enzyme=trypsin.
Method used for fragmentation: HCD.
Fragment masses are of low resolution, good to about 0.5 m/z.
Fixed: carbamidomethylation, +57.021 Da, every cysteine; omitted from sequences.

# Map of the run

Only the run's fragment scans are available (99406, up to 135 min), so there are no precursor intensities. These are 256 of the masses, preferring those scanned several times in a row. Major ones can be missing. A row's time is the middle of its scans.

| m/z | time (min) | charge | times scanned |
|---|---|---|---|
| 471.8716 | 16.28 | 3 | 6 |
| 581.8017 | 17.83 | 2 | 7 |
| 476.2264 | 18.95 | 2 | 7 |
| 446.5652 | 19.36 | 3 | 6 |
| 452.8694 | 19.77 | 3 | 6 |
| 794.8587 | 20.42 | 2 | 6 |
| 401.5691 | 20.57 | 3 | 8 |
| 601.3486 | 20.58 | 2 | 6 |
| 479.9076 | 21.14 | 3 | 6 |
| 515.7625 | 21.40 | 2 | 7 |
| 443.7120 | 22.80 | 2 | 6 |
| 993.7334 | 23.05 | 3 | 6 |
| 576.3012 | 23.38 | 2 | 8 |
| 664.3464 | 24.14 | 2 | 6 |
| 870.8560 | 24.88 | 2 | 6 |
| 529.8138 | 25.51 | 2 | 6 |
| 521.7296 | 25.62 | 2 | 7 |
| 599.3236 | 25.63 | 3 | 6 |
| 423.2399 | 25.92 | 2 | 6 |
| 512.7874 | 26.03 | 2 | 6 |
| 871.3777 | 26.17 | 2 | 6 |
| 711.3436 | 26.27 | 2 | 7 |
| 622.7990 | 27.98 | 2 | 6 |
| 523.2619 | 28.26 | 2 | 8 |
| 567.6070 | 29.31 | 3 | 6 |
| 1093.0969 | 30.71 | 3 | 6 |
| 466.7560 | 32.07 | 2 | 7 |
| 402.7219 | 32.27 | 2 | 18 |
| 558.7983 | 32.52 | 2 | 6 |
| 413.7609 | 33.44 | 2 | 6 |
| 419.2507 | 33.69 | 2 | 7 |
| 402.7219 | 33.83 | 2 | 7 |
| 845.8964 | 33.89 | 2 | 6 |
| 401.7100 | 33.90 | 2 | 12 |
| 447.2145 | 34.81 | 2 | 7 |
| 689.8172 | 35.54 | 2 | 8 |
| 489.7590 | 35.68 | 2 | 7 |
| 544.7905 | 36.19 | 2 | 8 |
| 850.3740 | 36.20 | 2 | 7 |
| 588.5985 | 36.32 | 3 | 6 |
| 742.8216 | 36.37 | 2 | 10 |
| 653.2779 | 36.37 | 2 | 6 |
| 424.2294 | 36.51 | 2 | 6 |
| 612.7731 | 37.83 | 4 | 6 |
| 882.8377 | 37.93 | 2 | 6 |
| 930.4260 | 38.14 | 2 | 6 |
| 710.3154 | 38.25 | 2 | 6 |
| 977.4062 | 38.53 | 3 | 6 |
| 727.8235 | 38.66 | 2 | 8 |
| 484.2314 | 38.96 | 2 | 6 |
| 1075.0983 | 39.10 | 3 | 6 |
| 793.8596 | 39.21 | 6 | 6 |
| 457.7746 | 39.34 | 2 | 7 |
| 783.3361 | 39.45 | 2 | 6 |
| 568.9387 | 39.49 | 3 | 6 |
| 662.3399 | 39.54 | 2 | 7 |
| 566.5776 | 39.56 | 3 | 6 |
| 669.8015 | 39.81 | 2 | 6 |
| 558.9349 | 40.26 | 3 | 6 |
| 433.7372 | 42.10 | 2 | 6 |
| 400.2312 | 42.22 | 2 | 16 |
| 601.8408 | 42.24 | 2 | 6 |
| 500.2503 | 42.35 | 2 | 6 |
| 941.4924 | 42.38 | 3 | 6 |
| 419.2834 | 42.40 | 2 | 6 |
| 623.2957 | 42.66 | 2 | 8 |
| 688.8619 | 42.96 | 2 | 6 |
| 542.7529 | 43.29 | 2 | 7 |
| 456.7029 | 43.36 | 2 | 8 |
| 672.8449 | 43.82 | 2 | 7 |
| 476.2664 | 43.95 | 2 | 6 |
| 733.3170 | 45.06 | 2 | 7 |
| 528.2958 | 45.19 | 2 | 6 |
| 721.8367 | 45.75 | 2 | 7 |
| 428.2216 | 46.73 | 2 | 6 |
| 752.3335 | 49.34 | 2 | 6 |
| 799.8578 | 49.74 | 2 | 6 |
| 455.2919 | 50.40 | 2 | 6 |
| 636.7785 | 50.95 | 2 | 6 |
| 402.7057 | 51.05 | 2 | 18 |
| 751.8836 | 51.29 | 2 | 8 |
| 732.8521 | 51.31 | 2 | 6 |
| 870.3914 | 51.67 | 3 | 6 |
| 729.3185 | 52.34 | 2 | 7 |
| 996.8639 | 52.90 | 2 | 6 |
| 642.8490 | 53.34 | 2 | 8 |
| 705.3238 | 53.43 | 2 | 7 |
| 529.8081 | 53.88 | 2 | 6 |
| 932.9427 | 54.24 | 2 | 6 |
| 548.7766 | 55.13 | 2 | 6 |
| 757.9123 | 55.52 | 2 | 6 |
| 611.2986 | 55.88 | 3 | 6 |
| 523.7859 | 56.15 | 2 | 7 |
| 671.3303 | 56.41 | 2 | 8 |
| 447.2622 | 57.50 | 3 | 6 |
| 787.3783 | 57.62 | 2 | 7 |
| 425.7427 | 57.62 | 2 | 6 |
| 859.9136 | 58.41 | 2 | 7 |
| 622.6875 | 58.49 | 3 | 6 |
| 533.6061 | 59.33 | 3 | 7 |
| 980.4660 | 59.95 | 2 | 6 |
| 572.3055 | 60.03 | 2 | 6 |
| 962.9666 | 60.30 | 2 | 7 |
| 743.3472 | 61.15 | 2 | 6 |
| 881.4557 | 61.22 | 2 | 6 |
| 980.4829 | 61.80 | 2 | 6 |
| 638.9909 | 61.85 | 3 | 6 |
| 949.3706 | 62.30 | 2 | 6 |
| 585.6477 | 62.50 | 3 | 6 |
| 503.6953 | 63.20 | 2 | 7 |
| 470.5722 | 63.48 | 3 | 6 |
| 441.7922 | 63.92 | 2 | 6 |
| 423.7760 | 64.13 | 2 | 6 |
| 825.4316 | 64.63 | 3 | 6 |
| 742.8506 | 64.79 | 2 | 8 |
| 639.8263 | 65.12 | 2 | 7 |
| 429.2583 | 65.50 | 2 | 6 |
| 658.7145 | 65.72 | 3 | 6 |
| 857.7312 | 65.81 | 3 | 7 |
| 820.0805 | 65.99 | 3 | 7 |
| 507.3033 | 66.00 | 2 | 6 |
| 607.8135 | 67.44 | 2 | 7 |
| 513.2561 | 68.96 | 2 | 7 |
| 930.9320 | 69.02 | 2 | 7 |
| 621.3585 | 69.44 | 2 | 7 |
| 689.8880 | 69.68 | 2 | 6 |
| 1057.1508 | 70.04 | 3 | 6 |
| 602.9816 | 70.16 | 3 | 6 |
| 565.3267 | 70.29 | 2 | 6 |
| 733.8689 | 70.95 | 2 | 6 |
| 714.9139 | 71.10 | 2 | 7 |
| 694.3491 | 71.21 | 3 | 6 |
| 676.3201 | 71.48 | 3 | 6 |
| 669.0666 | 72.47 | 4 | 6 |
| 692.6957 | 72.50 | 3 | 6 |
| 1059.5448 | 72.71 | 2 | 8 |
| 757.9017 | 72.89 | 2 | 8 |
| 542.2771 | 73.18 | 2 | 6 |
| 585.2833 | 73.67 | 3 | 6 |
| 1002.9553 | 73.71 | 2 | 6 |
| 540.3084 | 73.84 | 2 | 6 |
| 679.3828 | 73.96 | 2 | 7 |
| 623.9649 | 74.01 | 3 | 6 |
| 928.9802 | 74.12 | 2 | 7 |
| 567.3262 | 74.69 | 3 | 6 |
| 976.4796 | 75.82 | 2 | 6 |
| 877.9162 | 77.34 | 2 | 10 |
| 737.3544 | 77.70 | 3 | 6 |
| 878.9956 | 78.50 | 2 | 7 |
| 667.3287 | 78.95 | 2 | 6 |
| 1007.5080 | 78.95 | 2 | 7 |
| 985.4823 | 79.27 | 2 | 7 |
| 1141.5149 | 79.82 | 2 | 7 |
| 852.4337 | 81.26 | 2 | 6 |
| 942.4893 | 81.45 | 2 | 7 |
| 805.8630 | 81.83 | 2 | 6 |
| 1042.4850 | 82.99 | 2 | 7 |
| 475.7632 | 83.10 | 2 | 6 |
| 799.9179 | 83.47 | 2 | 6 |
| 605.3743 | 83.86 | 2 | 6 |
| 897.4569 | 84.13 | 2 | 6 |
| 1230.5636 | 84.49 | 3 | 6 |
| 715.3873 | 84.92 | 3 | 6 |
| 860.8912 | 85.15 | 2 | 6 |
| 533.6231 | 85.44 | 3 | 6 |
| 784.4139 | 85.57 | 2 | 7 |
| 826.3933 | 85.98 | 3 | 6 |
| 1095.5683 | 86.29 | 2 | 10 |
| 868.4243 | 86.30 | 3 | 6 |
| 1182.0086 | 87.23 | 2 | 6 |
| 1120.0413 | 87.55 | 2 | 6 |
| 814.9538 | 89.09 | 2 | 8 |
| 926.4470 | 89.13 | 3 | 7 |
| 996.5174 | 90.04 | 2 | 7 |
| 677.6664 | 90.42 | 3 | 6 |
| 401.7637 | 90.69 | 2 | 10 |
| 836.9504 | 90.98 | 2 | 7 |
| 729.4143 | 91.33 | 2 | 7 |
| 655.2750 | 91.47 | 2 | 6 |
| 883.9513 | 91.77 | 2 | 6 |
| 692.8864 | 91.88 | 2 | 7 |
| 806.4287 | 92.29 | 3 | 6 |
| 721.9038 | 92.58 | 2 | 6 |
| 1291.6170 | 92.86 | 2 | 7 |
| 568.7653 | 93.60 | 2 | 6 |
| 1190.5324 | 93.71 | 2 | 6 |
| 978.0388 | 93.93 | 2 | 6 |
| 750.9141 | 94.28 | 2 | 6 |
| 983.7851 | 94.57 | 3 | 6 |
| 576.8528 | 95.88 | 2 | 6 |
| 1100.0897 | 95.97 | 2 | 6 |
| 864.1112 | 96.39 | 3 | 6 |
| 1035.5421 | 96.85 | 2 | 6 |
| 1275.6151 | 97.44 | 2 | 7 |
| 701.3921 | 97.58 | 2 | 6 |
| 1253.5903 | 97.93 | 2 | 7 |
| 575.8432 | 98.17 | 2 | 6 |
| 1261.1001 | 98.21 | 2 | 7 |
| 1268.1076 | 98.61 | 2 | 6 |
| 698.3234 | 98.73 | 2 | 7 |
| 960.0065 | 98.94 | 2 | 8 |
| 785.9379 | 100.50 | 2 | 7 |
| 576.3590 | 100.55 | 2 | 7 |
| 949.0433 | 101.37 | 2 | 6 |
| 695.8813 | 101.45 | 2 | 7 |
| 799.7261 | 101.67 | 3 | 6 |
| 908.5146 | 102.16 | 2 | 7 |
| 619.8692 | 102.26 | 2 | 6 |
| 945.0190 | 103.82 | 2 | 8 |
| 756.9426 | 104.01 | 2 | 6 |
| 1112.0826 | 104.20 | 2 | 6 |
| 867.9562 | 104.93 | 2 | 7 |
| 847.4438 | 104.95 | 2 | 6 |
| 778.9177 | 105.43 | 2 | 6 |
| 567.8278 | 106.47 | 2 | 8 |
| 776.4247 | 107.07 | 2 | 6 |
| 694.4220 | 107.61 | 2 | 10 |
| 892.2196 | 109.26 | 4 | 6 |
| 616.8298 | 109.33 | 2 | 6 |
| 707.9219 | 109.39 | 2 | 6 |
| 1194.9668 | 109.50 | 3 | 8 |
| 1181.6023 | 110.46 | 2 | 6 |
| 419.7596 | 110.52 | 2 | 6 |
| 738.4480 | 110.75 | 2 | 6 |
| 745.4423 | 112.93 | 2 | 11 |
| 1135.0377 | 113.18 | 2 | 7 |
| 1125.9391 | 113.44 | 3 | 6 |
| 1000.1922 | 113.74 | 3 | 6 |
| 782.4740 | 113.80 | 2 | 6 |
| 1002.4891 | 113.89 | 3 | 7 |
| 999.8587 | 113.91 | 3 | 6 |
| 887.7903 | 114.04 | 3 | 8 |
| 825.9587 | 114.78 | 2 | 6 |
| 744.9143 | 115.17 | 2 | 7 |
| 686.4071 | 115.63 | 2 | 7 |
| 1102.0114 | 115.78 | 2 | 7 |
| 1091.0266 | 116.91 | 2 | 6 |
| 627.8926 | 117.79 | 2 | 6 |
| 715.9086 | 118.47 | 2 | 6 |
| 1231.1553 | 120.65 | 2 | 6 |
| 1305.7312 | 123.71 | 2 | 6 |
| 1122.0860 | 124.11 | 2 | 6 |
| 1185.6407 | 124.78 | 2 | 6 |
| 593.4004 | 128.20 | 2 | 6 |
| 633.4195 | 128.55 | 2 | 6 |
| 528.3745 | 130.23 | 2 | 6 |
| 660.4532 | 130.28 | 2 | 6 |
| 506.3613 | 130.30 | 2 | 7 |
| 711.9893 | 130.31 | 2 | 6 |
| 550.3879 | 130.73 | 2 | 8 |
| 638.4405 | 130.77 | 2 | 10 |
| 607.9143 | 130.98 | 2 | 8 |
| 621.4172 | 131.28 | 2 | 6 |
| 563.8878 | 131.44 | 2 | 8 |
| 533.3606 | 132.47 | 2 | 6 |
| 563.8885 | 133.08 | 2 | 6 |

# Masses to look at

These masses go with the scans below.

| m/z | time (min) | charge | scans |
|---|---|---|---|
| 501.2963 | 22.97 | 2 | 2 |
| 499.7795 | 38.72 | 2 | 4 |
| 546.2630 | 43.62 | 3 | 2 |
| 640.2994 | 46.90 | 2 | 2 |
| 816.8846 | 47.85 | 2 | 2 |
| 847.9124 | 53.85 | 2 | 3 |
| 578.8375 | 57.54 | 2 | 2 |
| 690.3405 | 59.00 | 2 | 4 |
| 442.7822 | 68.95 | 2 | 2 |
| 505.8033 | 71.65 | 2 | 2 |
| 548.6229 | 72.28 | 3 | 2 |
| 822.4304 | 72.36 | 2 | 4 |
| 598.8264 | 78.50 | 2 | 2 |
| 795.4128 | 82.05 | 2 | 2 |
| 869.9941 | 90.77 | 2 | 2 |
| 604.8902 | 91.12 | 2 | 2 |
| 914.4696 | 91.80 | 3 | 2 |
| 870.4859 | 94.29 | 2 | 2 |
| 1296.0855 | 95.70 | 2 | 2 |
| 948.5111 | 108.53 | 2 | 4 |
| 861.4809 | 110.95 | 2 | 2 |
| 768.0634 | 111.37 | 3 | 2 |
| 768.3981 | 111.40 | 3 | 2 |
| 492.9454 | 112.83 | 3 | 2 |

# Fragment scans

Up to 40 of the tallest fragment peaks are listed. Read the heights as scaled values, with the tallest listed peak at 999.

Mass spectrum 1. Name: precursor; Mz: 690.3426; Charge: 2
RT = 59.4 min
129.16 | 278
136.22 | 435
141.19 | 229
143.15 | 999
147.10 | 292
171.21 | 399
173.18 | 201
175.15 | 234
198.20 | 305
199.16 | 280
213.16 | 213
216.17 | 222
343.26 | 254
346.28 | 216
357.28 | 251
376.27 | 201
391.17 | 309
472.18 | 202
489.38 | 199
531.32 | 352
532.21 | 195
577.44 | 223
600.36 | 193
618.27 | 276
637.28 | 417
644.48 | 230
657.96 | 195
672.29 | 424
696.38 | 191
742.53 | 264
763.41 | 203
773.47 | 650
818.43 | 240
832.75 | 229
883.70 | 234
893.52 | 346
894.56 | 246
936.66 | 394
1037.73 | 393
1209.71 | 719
Peptide: AVGDTYEIVAGER
ID confidence: high, 99%
Fragment ions: 136.22 is imm Y, 143.15 is a2, 171.21 is b2, 175.15 is y1, 343.26 is b4, 531.32 is y5, 644.48 is y6, 773.47 is y7, 936.66 is y8, 1037.73 is y9, 1209.71 is y11

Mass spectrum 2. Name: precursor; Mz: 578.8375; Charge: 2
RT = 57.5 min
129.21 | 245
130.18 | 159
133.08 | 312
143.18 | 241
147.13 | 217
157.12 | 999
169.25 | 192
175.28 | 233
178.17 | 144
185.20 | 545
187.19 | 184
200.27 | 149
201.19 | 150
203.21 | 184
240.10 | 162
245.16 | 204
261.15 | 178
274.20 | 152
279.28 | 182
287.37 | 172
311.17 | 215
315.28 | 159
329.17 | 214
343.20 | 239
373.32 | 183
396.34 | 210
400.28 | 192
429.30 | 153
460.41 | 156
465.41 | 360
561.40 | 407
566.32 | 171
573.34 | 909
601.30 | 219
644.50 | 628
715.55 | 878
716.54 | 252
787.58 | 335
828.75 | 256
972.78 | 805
Peptide: AIGSLAAPTISR
ID confidence: high, 99%
Fragment ions: 157.12 is a2 or y1-H2O, 175.28 is y1, 185.20 is b2, 245.16 is y2-NH3, 311.17 is b4-H2O, 329.17 is b4, 566.32 is b7-H2O, 573.34 is y5, 644.50 is y6, 715.55 is y7, 716.54 is y7+i, 828.75 is y8, 972.78 is y10

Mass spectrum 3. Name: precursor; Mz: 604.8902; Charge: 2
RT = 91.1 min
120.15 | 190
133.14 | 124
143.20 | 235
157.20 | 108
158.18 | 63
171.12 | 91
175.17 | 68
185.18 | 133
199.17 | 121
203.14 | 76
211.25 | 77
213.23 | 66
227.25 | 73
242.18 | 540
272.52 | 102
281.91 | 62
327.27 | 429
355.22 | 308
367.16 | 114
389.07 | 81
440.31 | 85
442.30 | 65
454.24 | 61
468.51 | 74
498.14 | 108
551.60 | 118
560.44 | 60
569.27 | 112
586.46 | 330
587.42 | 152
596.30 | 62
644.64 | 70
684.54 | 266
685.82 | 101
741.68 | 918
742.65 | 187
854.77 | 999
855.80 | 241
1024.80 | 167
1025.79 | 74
Peptide: LAGIIGPSVLLR
ID confidence: high, 99%
Fragment ions: 157.20 is a2 or y1-H2O, 175.17 is y1, 185.18 is b2, 242.18 is b3, 327.27 is a4, 355.22 is b4, 440.31 is a5, 468.51 is b5, 684.54 is y6, 741.68 is y7, 742.65 is y7+i, 854.77 is y8, 855.80 is y8+i, 1024.80 is y10, 1025.79 is y10+i

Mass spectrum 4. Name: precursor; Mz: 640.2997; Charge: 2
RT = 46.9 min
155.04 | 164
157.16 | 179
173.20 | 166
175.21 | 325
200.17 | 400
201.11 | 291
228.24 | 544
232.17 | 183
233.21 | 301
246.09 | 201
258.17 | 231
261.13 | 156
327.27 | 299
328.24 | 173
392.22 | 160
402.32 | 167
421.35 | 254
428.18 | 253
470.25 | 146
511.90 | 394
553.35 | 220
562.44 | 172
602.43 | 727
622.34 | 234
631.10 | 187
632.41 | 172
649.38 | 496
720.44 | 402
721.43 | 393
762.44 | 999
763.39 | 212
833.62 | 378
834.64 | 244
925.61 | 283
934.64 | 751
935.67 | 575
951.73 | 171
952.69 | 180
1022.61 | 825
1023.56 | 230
Peptide: VGTPYCPICGR
ID confidence: high, 99%
Fragment ions: 157.16 is b2, 175.21 is y1, 232.17 is y2, 258.17 is b3, 327.27 is a4, 392.22 is y3, 511.90 is y8²⁺, 562.44 is y9²⁺, 602.43 is y5, 762.44 is y6, 763.39 is y6+i, 925.61 is y7, 1022.61 is y8, 1023.56 is y8+i

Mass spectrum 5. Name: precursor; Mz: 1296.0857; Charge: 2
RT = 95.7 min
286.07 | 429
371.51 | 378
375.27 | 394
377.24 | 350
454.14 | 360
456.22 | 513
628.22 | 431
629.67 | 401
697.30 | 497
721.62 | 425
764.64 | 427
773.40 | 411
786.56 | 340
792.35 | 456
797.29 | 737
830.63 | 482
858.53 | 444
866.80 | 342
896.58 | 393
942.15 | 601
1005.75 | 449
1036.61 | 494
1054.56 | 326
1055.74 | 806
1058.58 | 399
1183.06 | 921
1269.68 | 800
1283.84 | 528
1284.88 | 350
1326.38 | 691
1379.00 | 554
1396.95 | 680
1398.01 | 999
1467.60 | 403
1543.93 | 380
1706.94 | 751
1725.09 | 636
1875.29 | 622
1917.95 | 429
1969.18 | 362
Peptide: AGFGSDADFQQALTQTGYGSADDLR
ID confidence: fairly high, 90%
Fragment ions: 721.62 is b8, 896.58 is y8, 1054.56 is y10, 1283.84 is y12, 1284.88 is y12+i, 1396.95 is y13

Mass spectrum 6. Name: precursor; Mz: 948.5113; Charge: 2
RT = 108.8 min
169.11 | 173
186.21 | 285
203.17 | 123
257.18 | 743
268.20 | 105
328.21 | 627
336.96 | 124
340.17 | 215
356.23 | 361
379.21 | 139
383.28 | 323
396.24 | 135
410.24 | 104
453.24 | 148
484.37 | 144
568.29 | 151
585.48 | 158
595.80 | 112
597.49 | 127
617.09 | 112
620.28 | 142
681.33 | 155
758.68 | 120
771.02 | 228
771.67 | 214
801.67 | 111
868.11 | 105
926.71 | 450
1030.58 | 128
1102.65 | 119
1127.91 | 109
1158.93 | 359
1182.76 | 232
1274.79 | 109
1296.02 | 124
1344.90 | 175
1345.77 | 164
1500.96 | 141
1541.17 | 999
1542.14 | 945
Peptide: AANVPVADTMPEIIDLVK
ID confidence: fairly high, 90%
Fragment ions: 257.18 is b3, 328.21 is a4, 356.23 is b4, 453.24 is b5, 771.02 is y14²⁺, 926.71 is y8, 1158.93 is y10, 1344.90 is y12, 1345.77 is y12+i, 1541.17 is y14, 1542.14 is y14+i

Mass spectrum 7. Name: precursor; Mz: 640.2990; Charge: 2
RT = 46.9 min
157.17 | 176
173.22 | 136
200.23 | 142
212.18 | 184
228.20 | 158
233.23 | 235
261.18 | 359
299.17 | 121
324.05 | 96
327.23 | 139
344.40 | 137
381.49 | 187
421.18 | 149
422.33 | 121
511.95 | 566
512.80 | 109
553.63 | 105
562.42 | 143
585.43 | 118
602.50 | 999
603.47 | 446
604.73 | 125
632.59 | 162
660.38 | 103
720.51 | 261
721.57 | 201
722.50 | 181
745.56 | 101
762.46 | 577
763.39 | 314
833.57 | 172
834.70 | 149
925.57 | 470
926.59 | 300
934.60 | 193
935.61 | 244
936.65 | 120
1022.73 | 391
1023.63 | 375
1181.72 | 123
The same precursor as scan 4 and at about the same time. Recurring here: that scan's b2, y5, y6, y7, y8, y8²⁺ and y9²⁺.
Peptide: VGTPYCPICGR
ID confidence: high, 99%
Fragment ions: 157.17 is b2, 327.23 is a4, 511.95 is y8²⁺, 562.42 is y9²⁺, 585.43 is y5-NH3, 602.50 is y5, 603.47 is y5+i, 660.38 is b6-H2O, 762.46 is y6, 763.39 is y6+i, 925.57 is y7, 926.59 is y7+i, 1022.73 is y8

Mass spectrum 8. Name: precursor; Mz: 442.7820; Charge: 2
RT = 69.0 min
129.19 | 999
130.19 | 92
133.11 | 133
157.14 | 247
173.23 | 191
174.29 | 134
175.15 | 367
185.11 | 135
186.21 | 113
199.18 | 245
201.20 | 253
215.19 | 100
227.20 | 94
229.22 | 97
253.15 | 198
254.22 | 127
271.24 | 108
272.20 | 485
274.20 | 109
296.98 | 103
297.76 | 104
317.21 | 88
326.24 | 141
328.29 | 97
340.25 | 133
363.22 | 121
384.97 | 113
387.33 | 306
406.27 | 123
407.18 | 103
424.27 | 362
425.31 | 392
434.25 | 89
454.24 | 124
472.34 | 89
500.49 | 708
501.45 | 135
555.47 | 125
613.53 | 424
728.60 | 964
Peptide: GVDILIVR
ID confidence: high, 99%
Fragment ions: 129.19 is a2, 157.14 is b2, 175.15 is y1, 272.20 is b3, 274.20 is y2, 387.33 is y3, 500.49 is y4, 501.45 is y4+i, 613.53 is y5, 728.60 is y6

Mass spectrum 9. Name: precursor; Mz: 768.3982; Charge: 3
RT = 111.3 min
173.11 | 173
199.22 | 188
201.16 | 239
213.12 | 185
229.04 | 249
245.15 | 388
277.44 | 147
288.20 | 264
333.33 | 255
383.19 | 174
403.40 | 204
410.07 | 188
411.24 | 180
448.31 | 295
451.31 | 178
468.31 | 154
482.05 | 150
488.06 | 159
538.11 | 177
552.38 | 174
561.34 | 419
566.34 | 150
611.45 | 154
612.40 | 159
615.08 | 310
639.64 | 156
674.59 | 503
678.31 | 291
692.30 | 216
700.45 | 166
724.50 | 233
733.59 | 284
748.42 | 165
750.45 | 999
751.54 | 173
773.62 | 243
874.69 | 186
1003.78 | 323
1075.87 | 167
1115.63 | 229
Peptide: GPVYCTPPTAALAETVLLDSAR via the M+1 peak
ID confidence: fairly high, 90%
Fragment ions: 333.33 is y3, 448.31 is y4, 538.11 is y10²⁺, 561.34 is y5, 615.08 is b12²⁺, 674.59 is y6, 678.31 is b6, 773.62 is y7, 874.69 is y8, 1003.78 is y9, 1115.63 is b11

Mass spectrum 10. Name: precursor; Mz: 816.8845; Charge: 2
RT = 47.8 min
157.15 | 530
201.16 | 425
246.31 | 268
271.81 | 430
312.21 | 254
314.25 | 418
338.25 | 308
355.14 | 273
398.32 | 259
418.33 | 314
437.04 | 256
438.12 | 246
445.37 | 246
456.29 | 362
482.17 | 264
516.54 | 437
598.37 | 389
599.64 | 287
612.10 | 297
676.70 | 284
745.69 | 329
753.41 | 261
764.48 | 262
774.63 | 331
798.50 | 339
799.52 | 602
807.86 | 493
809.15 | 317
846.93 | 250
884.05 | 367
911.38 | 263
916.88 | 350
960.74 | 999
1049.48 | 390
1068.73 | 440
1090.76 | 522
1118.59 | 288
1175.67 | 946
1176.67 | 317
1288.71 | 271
Peptide: TVAWGGTPSEDQASAR
ID confidence: fairly high, 90%
Fragment ions: 157.15 is y1-H2O, 201.16 is b2, 246.31 is y2, 807.86 is precursor-H2O²⁺, 960.74 is y9, 1118.59 is y11, 1175.67 is y12, 1176.67 is y12+i

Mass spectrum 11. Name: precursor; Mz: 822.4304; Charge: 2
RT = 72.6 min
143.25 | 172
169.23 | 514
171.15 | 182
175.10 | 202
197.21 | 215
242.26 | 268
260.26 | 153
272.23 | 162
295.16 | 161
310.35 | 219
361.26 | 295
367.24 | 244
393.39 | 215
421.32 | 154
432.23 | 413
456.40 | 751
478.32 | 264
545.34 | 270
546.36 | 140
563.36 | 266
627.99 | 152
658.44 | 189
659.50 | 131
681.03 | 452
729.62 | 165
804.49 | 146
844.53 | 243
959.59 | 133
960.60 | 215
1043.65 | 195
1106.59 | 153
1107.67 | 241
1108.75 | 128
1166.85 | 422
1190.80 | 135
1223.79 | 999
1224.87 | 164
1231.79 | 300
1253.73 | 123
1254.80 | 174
Peptide: AVLHGPGEAFEVVYR
ID confidence: fairly high, 90%
Fragment ions: 143.25 is a2, 171.15 is b2, 175.10 is y1, 393.39 is a4, 421.32 is b4, 478.32 is b5, 681.03 is y12²⁺, 804.49 is a9, 1166.85 is y10, 1223.79 is y11, 1224.87 is y11+i

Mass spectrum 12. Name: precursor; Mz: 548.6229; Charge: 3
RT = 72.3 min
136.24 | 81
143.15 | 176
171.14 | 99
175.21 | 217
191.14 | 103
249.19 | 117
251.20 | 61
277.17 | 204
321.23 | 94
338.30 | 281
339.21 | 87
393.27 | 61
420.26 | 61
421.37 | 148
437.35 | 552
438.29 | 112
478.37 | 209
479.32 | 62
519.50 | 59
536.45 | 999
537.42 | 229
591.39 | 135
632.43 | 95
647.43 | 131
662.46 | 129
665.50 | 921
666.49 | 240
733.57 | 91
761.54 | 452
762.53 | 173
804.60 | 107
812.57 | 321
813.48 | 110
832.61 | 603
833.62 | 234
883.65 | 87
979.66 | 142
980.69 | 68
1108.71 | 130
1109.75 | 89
The same neutral mass as scan 11, in a different charge state and at about the same time. Shared peaks include scan 11's b2, b4, b5 and y1.
Peptide: AVLHGPGEAFEVVYR
ID confidence: high, 99%
Fragment ions: 136.24 is imm Y, 143.15 is a2, 171.14 is b2, 175.21 is y1, 321.23 is y2-NH3, 338.30 is y2, 393.27 is a4, 420.26 is y3-NH3, 421.37 is b4, 437.35 is y3, 438.29 is y3+i, 478.37 is b5, 479.32 is b5+i, 536.45 is y4, 537.42 is y4+i, 632.43 is b7, 647.43 is y5-H2O, 665.50 is y5, 666.49 is y5+i, 761.54 is b8, 762.53 is b8+i, 812.57 is y6, 813.48 is y6+i, 832.61 is b9, 833.62 is b9+i, 883.65 is y7, 979.66 is b10, 980.69 is b10+i, 1108.71 is b11, 1109.75 is b11+i

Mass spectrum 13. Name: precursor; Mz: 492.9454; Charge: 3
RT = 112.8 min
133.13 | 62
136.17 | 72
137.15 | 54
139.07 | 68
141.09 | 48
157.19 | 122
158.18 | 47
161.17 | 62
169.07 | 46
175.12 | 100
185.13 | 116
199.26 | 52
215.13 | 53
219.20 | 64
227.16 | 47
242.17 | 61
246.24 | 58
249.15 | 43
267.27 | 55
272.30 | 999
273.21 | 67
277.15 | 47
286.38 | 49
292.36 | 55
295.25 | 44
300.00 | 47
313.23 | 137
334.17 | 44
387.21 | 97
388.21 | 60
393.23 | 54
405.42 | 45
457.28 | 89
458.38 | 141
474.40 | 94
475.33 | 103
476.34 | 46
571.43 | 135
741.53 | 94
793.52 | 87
Peptide: AIQYLFGLLADPR
ID confidence: high, 99%
Fragment ions: 136.17 is imm Y, 157.19 is a2 or y1-H2O, 175.12 is y1, 185.13 is b2, 272.30 is y2, 313.23 is b3, 387.21 is y3, 458.38 is y4, 571.43 is y5, 741.53 is y7, 793.52 is b7

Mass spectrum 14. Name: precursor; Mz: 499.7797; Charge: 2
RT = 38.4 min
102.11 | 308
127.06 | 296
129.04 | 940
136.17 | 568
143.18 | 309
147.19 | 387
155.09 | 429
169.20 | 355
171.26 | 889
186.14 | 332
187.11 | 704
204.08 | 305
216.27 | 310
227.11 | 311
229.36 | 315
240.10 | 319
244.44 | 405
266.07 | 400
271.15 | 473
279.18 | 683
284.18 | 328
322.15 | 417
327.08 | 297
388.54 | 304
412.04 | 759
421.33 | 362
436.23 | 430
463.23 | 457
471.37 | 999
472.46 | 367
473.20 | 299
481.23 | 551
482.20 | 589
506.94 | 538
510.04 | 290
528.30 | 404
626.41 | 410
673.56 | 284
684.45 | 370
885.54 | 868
Peptide: LGEEVPVAGK
ID confidence: high, 99%
Fragment ions: 143.18 is a2, 147.19 is y1, 171.26 is b2, 186.14 is y2-H2O, 204.08 is y2, 471.37 is y5, 472.46 is y5+i, 528.30 is b5, 885.54 is y9

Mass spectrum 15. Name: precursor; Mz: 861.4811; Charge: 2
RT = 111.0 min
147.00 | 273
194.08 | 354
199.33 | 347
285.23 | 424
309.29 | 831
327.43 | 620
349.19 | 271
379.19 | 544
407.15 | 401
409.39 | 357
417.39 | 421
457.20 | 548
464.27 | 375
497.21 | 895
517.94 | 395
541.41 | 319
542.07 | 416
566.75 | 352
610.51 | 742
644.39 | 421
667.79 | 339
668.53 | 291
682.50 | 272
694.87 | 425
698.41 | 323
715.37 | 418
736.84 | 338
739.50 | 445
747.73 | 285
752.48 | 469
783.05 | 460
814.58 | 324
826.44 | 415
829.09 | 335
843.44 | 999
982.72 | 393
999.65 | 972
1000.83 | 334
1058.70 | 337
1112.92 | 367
Peptide: (-17.03)-QSQIGLINAVAGGINGVK
ID confidence: high, 99%
Fragment ions: 147.00 is y1, 199.33 is b2, 285.23 is y3-H2O, 309.29 is b3-H2O, 327.43 is b3, 417.39 is y4, 497.21 is b5, 610.51 is b6, 644.39 is y7, 715.37 is y8, 814.58 is y9, 999.65 is y11, 1000.83 is y11+i, 1112.92 is y12

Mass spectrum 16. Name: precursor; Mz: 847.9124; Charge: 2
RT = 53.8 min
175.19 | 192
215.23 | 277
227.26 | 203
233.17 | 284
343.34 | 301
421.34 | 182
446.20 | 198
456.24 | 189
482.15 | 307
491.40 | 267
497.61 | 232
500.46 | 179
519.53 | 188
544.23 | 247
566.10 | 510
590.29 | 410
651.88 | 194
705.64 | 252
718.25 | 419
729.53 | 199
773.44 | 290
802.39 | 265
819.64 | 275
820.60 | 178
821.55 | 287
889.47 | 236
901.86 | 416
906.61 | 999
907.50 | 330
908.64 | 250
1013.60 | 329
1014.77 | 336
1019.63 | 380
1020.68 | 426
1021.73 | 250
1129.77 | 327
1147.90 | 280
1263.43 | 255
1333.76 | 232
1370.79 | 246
Peptide: IFTGM(+15.99)DLQAQQAAER
ID confidence: high, 99%
Fragment ions: 175.19 is y1, 233.17 is a2, 446.20 is y4, 718.25 is y13²⁺, 773.44 is y7, 901.86 is y8, 1014.77 is y9, 1129.77 is y10, 1333.76 is y12

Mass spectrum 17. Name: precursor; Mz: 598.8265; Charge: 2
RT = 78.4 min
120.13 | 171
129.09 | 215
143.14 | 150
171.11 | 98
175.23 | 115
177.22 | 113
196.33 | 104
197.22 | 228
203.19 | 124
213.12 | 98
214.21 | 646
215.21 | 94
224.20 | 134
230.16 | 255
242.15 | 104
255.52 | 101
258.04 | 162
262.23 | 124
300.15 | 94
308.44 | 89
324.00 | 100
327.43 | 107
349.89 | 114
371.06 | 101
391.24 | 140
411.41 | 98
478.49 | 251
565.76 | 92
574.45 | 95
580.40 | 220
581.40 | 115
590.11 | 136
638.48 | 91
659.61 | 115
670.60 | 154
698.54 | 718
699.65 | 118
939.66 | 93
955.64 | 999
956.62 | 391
Peptide: QLPCPAELLR
ID confidence: very low, 35%
Fragment ions: 175.23 is y1, 214.21 is a2, 224.20 is b2-H2O, 242.15 is b2, 349.89 is y6²⁺, 478.49 is y8²⁺, 590.11 is precursor-H2O²⁺, 698.54 is y6, 699.65 is y6+i, 955.64 is y8, 956.62 is y8+i

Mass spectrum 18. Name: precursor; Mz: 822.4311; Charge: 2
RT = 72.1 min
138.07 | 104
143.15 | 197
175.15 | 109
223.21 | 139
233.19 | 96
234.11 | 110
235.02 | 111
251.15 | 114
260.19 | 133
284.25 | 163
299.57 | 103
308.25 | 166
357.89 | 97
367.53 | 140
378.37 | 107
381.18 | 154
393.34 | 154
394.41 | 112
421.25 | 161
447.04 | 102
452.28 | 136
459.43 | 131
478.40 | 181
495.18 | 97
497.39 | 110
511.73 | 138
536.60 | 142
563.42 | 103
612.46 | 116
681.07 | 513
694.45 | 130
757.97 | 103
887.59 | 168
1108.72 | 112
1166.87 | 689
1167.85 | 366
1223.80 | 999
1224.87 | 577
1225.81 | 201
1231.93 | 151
The same neutral mass as scan 12, at another charge and at about the same time. The peaks in common include that scan's b4, b5, b11, y1 and y4.
Peptide: AVLHGPGEAFEVVYR
ID confidence: fairly high, 90%
Fragment ions: 143.15 is a2, 175.15 is y1, 284.25 is b3, 393.34 is a4, 421.25 is b4, 478.40 is b5, 536.60 is y4, 612.46 is y11²⁺, 681.07 is y12²⁺, 1108.72 is b11, 1166.87 is y10, 1167.85 is y10+i, 1223.80 is y11, 1224.87 is y11+i

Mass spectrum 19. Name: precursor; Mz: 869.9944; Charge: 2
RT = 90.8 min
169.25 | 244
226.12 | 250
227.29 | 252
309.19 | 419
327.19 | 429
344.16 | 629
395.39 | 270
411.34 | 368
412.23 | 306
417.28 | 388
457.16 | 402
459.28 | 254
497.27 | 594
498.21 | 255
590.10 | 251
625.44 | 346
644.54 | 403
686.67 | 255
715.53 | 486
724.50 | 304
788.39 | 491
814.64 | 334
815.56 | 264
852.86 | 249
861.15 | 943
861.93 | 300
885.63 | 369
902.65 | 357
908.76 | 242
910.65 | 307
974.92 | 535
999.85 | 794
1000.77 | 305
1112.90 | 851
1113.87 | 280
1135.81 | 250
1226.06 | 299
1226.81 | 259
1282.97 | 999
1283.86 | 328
Compared with scan 15, this peptide measures about 17.03 Da heavier. Recurring here: scan 15's y4, y7, y8, y9, y11 and y12. Shifted by that mass: that scan's b3 to 344.16.
Peptide: QSQIGLINAVAGGINGVK
ID confidence: high, 99%
Fragment ions: 327.19 is b3-NH3, 344.16 is b3, 417.28 is y4, 457.16 is b4, 497.27 is b5-NH3, 498.21 is b5-NH3+i, 644.54 is y7, 715.53 is y8, 814.64 is y9, 861.15 is precursor-H2O²⁺, 885.63 is y10, 908.76 is b9-NH3, 999.85 is y11, 1000.77 is y11+i, 1112.90 is y12, 1113.87 is y12+i, 1135.81 is b12-NH3, 1226.06 is y13, 1282.97 is y14, 1283.86 is y14+i

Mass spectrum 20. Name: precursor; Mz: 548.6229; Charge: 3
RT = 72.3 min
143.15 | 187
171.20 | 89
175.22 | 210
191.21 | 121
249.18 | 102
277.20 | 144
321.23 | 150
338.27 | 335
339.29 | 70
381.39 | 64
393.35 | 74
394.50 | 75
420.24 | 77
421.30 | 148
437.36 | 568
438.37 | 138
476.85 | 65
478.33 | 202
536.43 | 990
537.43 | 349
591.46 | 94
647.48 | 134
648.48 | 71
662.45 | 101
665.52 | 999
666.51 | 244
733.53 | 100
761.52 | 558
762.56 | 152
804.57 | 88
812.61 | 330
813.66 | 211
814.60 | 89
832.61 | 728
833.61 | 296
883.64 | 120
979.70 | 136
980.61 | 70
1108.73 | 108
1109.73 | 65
Same precursor as scan 12 and at about the same time. The peaks in common include that scan's b11, y1, y2, y3, y4, y5, y6 and y7.
Peptide: AVLHGPGEAFEVVYR
ID confidence: high, 99%
Fragment ions: 143.15 is a2, 171.20 is b2, 175.22 is y1, 321.23 is y2-NH3, 338.27 is y2, 381.39 is b8²⁺, 393.35 is a4, 420.24 is y3-NH3, 421.30 is b4, 437.36 is y3, 438.37 is y3+i, 478.33 is b5, 536.43 is y4, 537.43 is y4+i, 647.48 is y5-H2O, 665.52 is y5, 666.51 is y5+i, 761.52 is b8, 762.56 is b8+i, 812.61 is y6, 813.66 is y6+i, 832.61 is b9, 833.61 is b9+i, 883.64 is y7, 979.70 is b10, 980.61 is b10+i, 1108.73 is b11, 1109.73 is b11+i

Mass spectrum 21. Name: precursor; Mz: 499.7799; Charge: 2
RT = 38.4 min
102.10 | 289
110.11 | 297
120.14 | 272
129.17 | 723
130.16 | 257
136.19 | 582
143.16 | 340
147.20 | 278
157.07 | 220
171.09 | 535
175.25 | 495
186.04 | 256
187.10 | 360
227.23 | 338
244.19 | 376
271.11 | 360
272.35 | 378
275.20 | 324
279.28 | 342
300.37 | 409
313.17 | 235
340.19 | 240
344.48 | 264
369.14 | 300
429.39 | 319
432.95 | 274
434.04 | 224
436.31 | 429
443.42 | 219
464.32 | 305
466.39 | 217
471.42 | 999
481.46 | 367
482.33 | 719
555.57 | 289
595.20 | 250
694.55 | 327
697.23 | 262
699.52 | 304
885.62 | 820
Same precursor as scan 14 and at about the same time. Recurring here: scan 14's b2, y1, y5 and y9.
Peptide: LGEEVPVAGK
ID confidence: high, 99%
Fragment ions: 129.17 is y1-H2O, 143.16 is a2, 147.20 is y1, 171.09 is b2, 272.35 is a3, 275.20 is y3, 300.37 is b3, 429.39 is b4, 443.42 is y9²⁺, 471.42 is y5, 699.52 is y7, 885.62 is y9

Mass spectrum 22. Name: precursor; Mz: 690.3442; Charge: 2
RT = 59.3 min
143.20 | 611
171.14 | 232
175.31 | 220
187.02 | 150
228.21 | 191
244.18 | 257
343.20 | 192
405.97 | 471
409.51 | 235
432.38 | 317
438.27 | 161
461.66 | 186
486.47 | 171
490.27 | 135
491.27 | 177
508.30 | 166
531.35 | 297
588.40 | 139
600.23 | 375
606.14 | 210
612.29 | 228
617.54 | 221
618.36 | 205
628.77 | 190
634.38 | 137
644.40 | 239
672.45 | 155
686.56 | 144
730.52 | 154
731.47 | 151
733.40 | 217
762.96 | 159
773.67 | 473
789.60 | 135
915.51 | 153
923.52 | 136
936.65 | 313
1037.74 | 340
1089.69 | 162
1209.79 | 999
The same precursor as scan 1 and at about the same time. Shared peaks include scan 1's b4, y1, y5, y6, y7, y8, y9 and y11.
Peptide: AVGDTYEIVAGER
ID confidence: high, 99%
Fragment ions: 143.20 is a2, 171.14 is b2, 175.31 is y1, 228.21 is b3, 343.20 is b4, 432.38 is y4, 531.35 is y5, 644.40 is y6, 773.67 is y7, 936.65 is y8, 1037.74 is y9, 1209.79 is y11

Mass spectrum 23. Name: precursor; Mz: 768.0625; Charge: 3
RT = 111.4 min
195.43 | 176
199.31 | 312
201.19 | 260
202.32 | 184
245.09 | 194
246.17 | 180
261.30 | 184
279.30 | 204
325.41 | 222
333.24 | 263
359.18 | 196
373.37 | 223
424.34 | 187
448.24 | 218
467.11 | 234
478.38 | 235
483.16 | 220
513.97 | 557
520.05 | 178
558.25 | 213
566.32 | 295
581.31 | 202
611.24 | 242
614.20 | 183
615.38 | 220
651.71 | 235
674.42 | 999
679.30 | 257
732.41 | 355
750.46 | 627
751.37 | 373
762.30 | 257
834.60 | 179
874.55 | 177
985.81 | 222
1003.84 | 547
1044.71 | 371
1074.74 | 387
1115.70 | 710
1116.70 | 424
Peptide: GPVYCTPPTAALAETVLLDSAR
ID confidence: fairly high, 90%
Fragment ions: 333.24 is y3, 448.24 is y4, 558.25 is b11²⁺, 674.42 is y6, 762.30 is precursor-H2O³⁺, 874.55 is y8, 985.81 is b19²⁺, 1003.84 is y9, 1044.71 is b10, 1074.74 is y10, 1115.70 is b11, 1116.70 is b11+i

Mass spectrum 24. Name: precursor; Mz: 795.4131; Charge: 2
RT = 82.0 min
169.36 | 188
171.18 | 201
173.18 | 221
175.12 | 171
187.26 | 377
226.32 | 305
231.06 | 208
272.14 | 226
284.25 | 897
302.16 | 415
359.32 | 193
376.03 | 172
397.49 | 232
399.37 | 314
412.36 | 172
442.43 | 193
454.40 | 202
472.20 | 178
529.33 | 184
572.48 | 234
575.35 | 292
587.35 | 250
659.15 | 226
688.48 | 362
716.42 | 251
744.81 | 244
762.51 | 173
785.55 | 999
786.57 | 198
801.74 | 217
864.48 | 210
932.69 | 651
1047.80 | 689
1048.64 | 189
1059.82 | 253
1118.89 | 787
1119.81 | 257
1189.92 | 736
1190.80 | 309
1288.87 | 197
Peptide: ATEVAADFPTVEALR
ID confidence: high, 99%
Fragment ions: 173.18 is b2, 175.12 is y1, 284.25 is b3-H2O, 302.16 is b3, 359.32 is y3, 454.40 is b5-H2O, 472.20 is b5, 587.35 is y5, 688.48 is y6, 785.55 is y7, 932.69 is y8, 1047.80 is y9, 1048.64 is y9+i, 1118.89 is y10, 1119.81 is y10+i, 1189.92 is y11, 1190.80 is y11+i, 1288.87 is y12

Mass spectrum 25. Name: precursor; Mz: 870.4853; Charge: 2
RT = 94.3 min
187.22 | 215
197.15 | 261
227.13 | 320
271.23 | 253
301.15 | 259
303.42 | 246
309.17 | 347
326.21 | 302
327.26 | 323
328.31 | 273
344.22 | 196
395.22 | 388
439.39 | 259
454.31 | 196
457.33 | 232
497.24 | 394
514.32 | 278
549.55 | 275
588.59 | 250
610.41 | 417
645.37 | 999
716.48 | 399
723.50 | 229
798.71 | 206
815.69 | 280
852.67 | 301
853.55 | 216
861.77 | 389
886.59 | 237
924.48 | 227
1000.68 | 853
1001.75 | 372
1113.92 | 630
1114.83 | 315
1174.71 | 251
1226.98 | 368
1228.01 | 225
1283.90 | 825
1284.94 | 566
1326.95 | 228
Peptide: QSQIGLINAVAGGIN(+0.98)GVK
ID confidence: fairly high, 95%
Fragment ions: 303.42 is y3, 326.21 is b3-H2O, 327.26 is b3-NH3, 344.22 is b3, 439.39 is b4-H2O, 457.33 is b4, 497.24 is b5-NH3, 514.32 is b5, 588.59 is y6, 610.41 is b6-NH3, 645.37 is y7, 716.48 is y8, 723.50 is b7-NH3, 815.69 is y9, 861.77 is precursor-H2O²⁺, 886.59 is y10, 1000.68 is y11, 1001.75 is y11+i, 1113.92 is y12, 1114.83 is y12+i, 1226.98 is y13, 1228.01 is y13+i, 1283.90 is y14, 1284.94 is y14+i

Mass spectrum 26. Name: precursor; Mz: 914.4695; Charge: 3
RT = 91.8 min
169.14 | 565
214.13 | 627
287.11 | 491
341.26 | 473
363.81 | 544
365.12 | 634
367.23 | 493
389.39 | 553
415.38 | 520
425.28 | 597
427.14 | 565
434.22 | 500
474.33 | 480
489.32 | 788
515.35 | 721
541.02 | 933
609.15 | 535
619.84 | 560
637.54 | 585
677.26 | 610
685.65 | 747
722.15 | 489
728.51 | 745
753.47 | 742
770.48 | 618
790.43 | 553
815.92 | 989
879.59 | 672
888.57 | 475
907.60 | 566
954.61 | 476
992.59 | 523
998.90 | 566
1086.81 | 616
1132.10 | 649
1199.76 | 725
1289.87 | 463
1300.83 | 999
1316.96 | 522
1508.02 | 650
Peptide: none found

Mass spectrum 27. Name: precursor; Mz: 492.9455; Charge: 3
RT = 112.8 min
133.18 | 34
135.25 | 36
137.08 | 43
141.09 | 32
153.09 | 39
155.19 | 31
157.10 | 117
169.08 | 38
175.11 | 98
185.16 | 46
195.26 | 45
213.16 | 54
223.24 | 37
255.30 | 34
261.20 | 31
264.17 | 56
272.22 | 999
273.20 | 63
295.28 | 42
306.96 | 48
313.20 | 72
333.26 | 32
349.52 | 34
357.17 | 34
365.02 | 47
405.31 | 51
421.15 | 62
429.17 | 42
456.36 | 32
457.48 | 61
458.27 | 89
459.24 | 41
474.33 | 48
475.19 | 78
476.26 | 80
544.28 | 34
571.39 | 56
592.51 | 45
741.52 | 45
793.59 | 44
The same precursor as scan 13 and at about the same time. The peaks in common include that scan's b2, b3, b7, y1, y2, y4 and y7.
Peptide: AIQYLFGLLADPR
ID confidence: high, 99%
Fragment ions: 175.11 is y1, 185.16 is b2, 272.22 is y2, 313.20 is b3, 458.27 is y4, 476.26 is b4, 741.52 is y7, 793.59 is b7

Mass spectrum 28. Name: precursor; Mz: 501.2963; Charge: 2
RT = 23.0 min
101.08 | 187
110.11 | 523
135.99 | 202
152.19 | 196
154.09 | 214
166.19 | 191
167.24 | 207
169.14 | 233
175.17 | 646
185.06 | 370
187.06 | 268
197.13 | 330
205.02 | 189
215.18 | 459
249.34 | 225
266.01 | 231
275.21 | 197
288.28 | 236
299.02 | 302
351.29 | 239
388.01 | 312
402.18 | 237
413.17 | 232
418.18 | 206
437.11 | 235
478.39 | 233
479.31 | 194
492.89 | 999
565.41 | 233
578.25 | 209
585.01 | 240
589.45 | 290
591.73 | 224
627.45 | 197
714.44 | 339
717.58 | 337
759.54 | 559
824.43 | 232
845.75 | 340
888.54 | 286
Peptide: RQQSLTLR
ID confidence: high, 98%
Fragment ions: 175.17 is y1, 288.28 is y2, 413.17 is b3, 589.45 is y5, 714.44 is b6, 717.58 is y6, 845.75 is y7

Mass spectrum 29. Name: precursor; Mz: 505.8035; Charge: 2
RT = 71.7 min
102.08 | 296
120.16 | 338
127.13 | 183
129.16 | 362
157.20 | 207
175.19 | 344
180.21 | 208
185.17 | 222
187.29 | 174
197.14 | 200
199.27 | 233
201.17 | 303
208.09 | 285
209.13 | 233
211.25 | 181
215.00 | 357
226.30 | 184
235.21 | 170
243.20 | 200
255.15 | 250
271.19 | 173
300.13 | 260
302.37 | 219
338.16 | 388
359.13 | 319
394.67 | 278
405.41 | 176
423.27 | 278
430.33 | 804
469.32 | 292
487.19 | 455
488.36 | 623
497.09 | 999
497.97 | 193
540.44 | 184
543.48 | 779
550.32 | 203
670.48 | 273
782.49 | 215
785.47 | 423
Peptide: QPELLAALR
ID confidence: high, 99%
Fragment ions: 157.20 is y1-H2O, 175.19 is y1, 208.09 is b2-H2O, 226.30 is b2, 271.19 is y2-NH3, 338.16 is b3-NH3, 359.13 is y3, 430.33 is y4, 497.09 is precursor-H2O²⁺, 543.48 is y5, 785.47 is y7

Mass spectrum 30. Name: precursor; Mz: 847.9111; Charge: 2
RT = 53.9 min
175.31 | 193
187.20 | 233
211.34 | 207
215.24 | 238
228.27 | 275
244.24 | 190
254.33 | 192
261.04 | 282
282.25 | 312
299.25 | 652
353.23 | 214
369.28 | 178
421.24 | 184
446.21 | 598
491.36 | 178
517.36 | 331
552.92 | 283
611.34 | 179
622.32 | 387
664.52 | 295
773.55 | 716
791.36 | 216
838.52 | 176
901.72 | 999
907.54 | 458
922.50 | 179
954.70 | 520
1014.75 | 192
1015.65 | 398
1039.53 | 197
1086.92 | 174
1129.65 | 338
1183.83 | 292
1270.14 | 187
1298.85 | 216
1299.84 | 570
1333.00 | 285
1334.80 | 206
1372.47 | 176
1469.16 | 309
The same precursor as scan 16 and at about the same time. Recurring here: that scan's y1, y4, y7, y8, y9 and y10.
Peptide: IFTGM(+15.99)DLQAQQAAER
ID confidence: high, 99%
Fragment ions: 175.31 is y1, 244.24 is b2-NH3, 261.04 is b2, 446.21 is y4, 773.55 is y7, 791.36 is y14²⁺, 901.72 is y8, 922.50 is b8, 1014.75 is y9, 1129.65 is y10

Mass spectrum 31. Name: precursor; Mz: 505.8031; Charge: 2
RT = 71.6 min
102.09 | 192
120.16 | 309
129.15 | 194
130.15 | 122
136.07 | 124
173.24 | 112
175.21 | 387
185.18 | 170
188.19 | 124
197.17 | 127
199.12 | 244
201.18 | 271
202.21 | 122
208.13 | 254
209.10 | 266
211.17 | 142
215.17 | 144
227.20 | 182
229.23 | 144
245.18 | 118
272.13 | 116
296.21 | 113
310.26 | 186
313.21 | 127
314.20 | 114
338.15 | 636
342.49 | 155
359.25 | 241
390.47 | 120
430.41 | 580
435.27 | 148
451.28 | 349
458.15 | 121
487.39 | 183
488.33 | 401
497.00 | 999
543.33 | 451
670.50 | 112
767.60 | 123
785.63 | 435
The same precursor as scan 29 and at about the same time. Recurring here: scan 29's y1, y3, y4, y5 and y7.
Peptide: QPELLAALR
ID confidence: high, 99%
Fragment ions: 175.21 is y1, 208.13 is b2-H2O, 209.10 is b2-NH3, 338.15 is b3-NH3, 359.25 is y3, 430.41 is y4, 451.28 is b4-NH3, 497.00 is precursor-H2O²⁺, 543.33 is y5, 767.60 is y7-H2O, 785.63 is y7

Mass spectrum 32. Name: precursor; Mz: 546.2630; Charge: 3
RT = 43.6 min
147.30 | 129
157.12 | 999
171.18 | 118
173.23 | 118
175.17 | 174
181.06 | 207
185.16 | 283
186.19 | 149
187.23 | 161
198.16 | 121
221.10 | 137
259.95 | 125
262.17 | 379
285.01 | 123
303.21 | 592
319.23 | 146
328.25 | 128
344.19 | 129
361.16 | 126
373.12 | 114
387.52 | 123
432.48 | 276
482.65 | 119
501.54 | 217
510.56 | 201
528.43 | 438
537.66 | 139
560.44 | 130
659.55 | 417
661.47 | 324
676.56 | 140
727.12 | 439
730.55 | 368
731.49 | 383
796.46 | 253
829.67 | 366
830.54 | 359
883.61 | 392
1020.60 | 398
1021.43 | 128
Peptide: AIMTTVHSYTNDQR
ID confidence: high, 99%
Fragment ions: 157.12 is a2 or y1-H2O, 175.17 is y1, 185.16 is b2, 303.21 is y2, 560.44 is y9²⁺, 661.47 is y11²⁺, 727.12 is y12²⁺, 796.46 is y6, 883.61 is y7, 1020.60 is y8, 1021.43 is y8+i

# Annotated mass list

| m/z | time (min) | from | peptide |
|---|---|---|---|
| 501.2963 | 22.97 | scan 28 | RQQSLTLR |
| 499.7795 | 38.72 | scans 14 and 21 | LGEEVPVAGK |
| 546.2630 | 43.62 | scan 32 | AIMTTVHSYTNDQR |
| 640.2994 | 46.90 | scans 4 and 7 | VGTPYCPICGR |
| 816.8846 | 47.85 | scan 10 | TVAWGGTPSEDQASAR |
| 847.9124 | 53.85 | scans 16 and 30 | IFTGM(+15.99)DLQAQQAAER |
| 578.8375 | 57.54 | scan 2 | AIGSLAAPTISR |
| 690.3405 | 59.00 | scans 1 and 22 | AVGDTYEIVAGER |
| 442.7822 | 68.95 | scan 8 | GVDILIVR |
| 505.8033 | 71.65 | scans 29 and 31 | QPELLAALR |
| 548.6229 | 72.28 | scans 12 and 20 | AVLHGPGEAFEVVYR |
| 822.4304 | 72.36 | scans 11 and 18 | AVLHGPGEAFEVVYR |
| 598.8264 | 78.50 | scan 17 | QLPCPAELLR (only a guess) |
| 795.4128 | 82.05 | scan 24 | ATEVAADFPTVEALR |
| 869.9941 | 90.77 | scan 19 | QSQIGLINAVAGGINGVK |
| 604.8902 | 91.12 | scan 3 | LAGIIGPSVLLR |
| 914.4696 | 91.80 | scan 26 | not assigned |
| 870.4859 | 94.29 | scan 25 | QSQIGLINAVAGGIN(+0.98)GVK |
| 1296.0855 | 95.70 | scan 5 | AGFGSDADFQQALTQTGYGSADDLR |
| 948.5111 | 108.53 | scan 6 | AANVPVADTMPEIIDLVK |
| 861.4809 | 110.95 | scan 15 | (-17.03)-QSQIGLINAVAGGINGVK |
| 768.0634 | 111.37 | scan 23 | GPVYCTPPTAALAETVLLDSAR |
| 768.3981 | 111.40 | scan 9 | GPVYCTPPTAALAETVLLDSAR via the M+1 peak |
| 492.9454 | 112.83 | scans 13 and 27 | AIQYLFGLLADPR |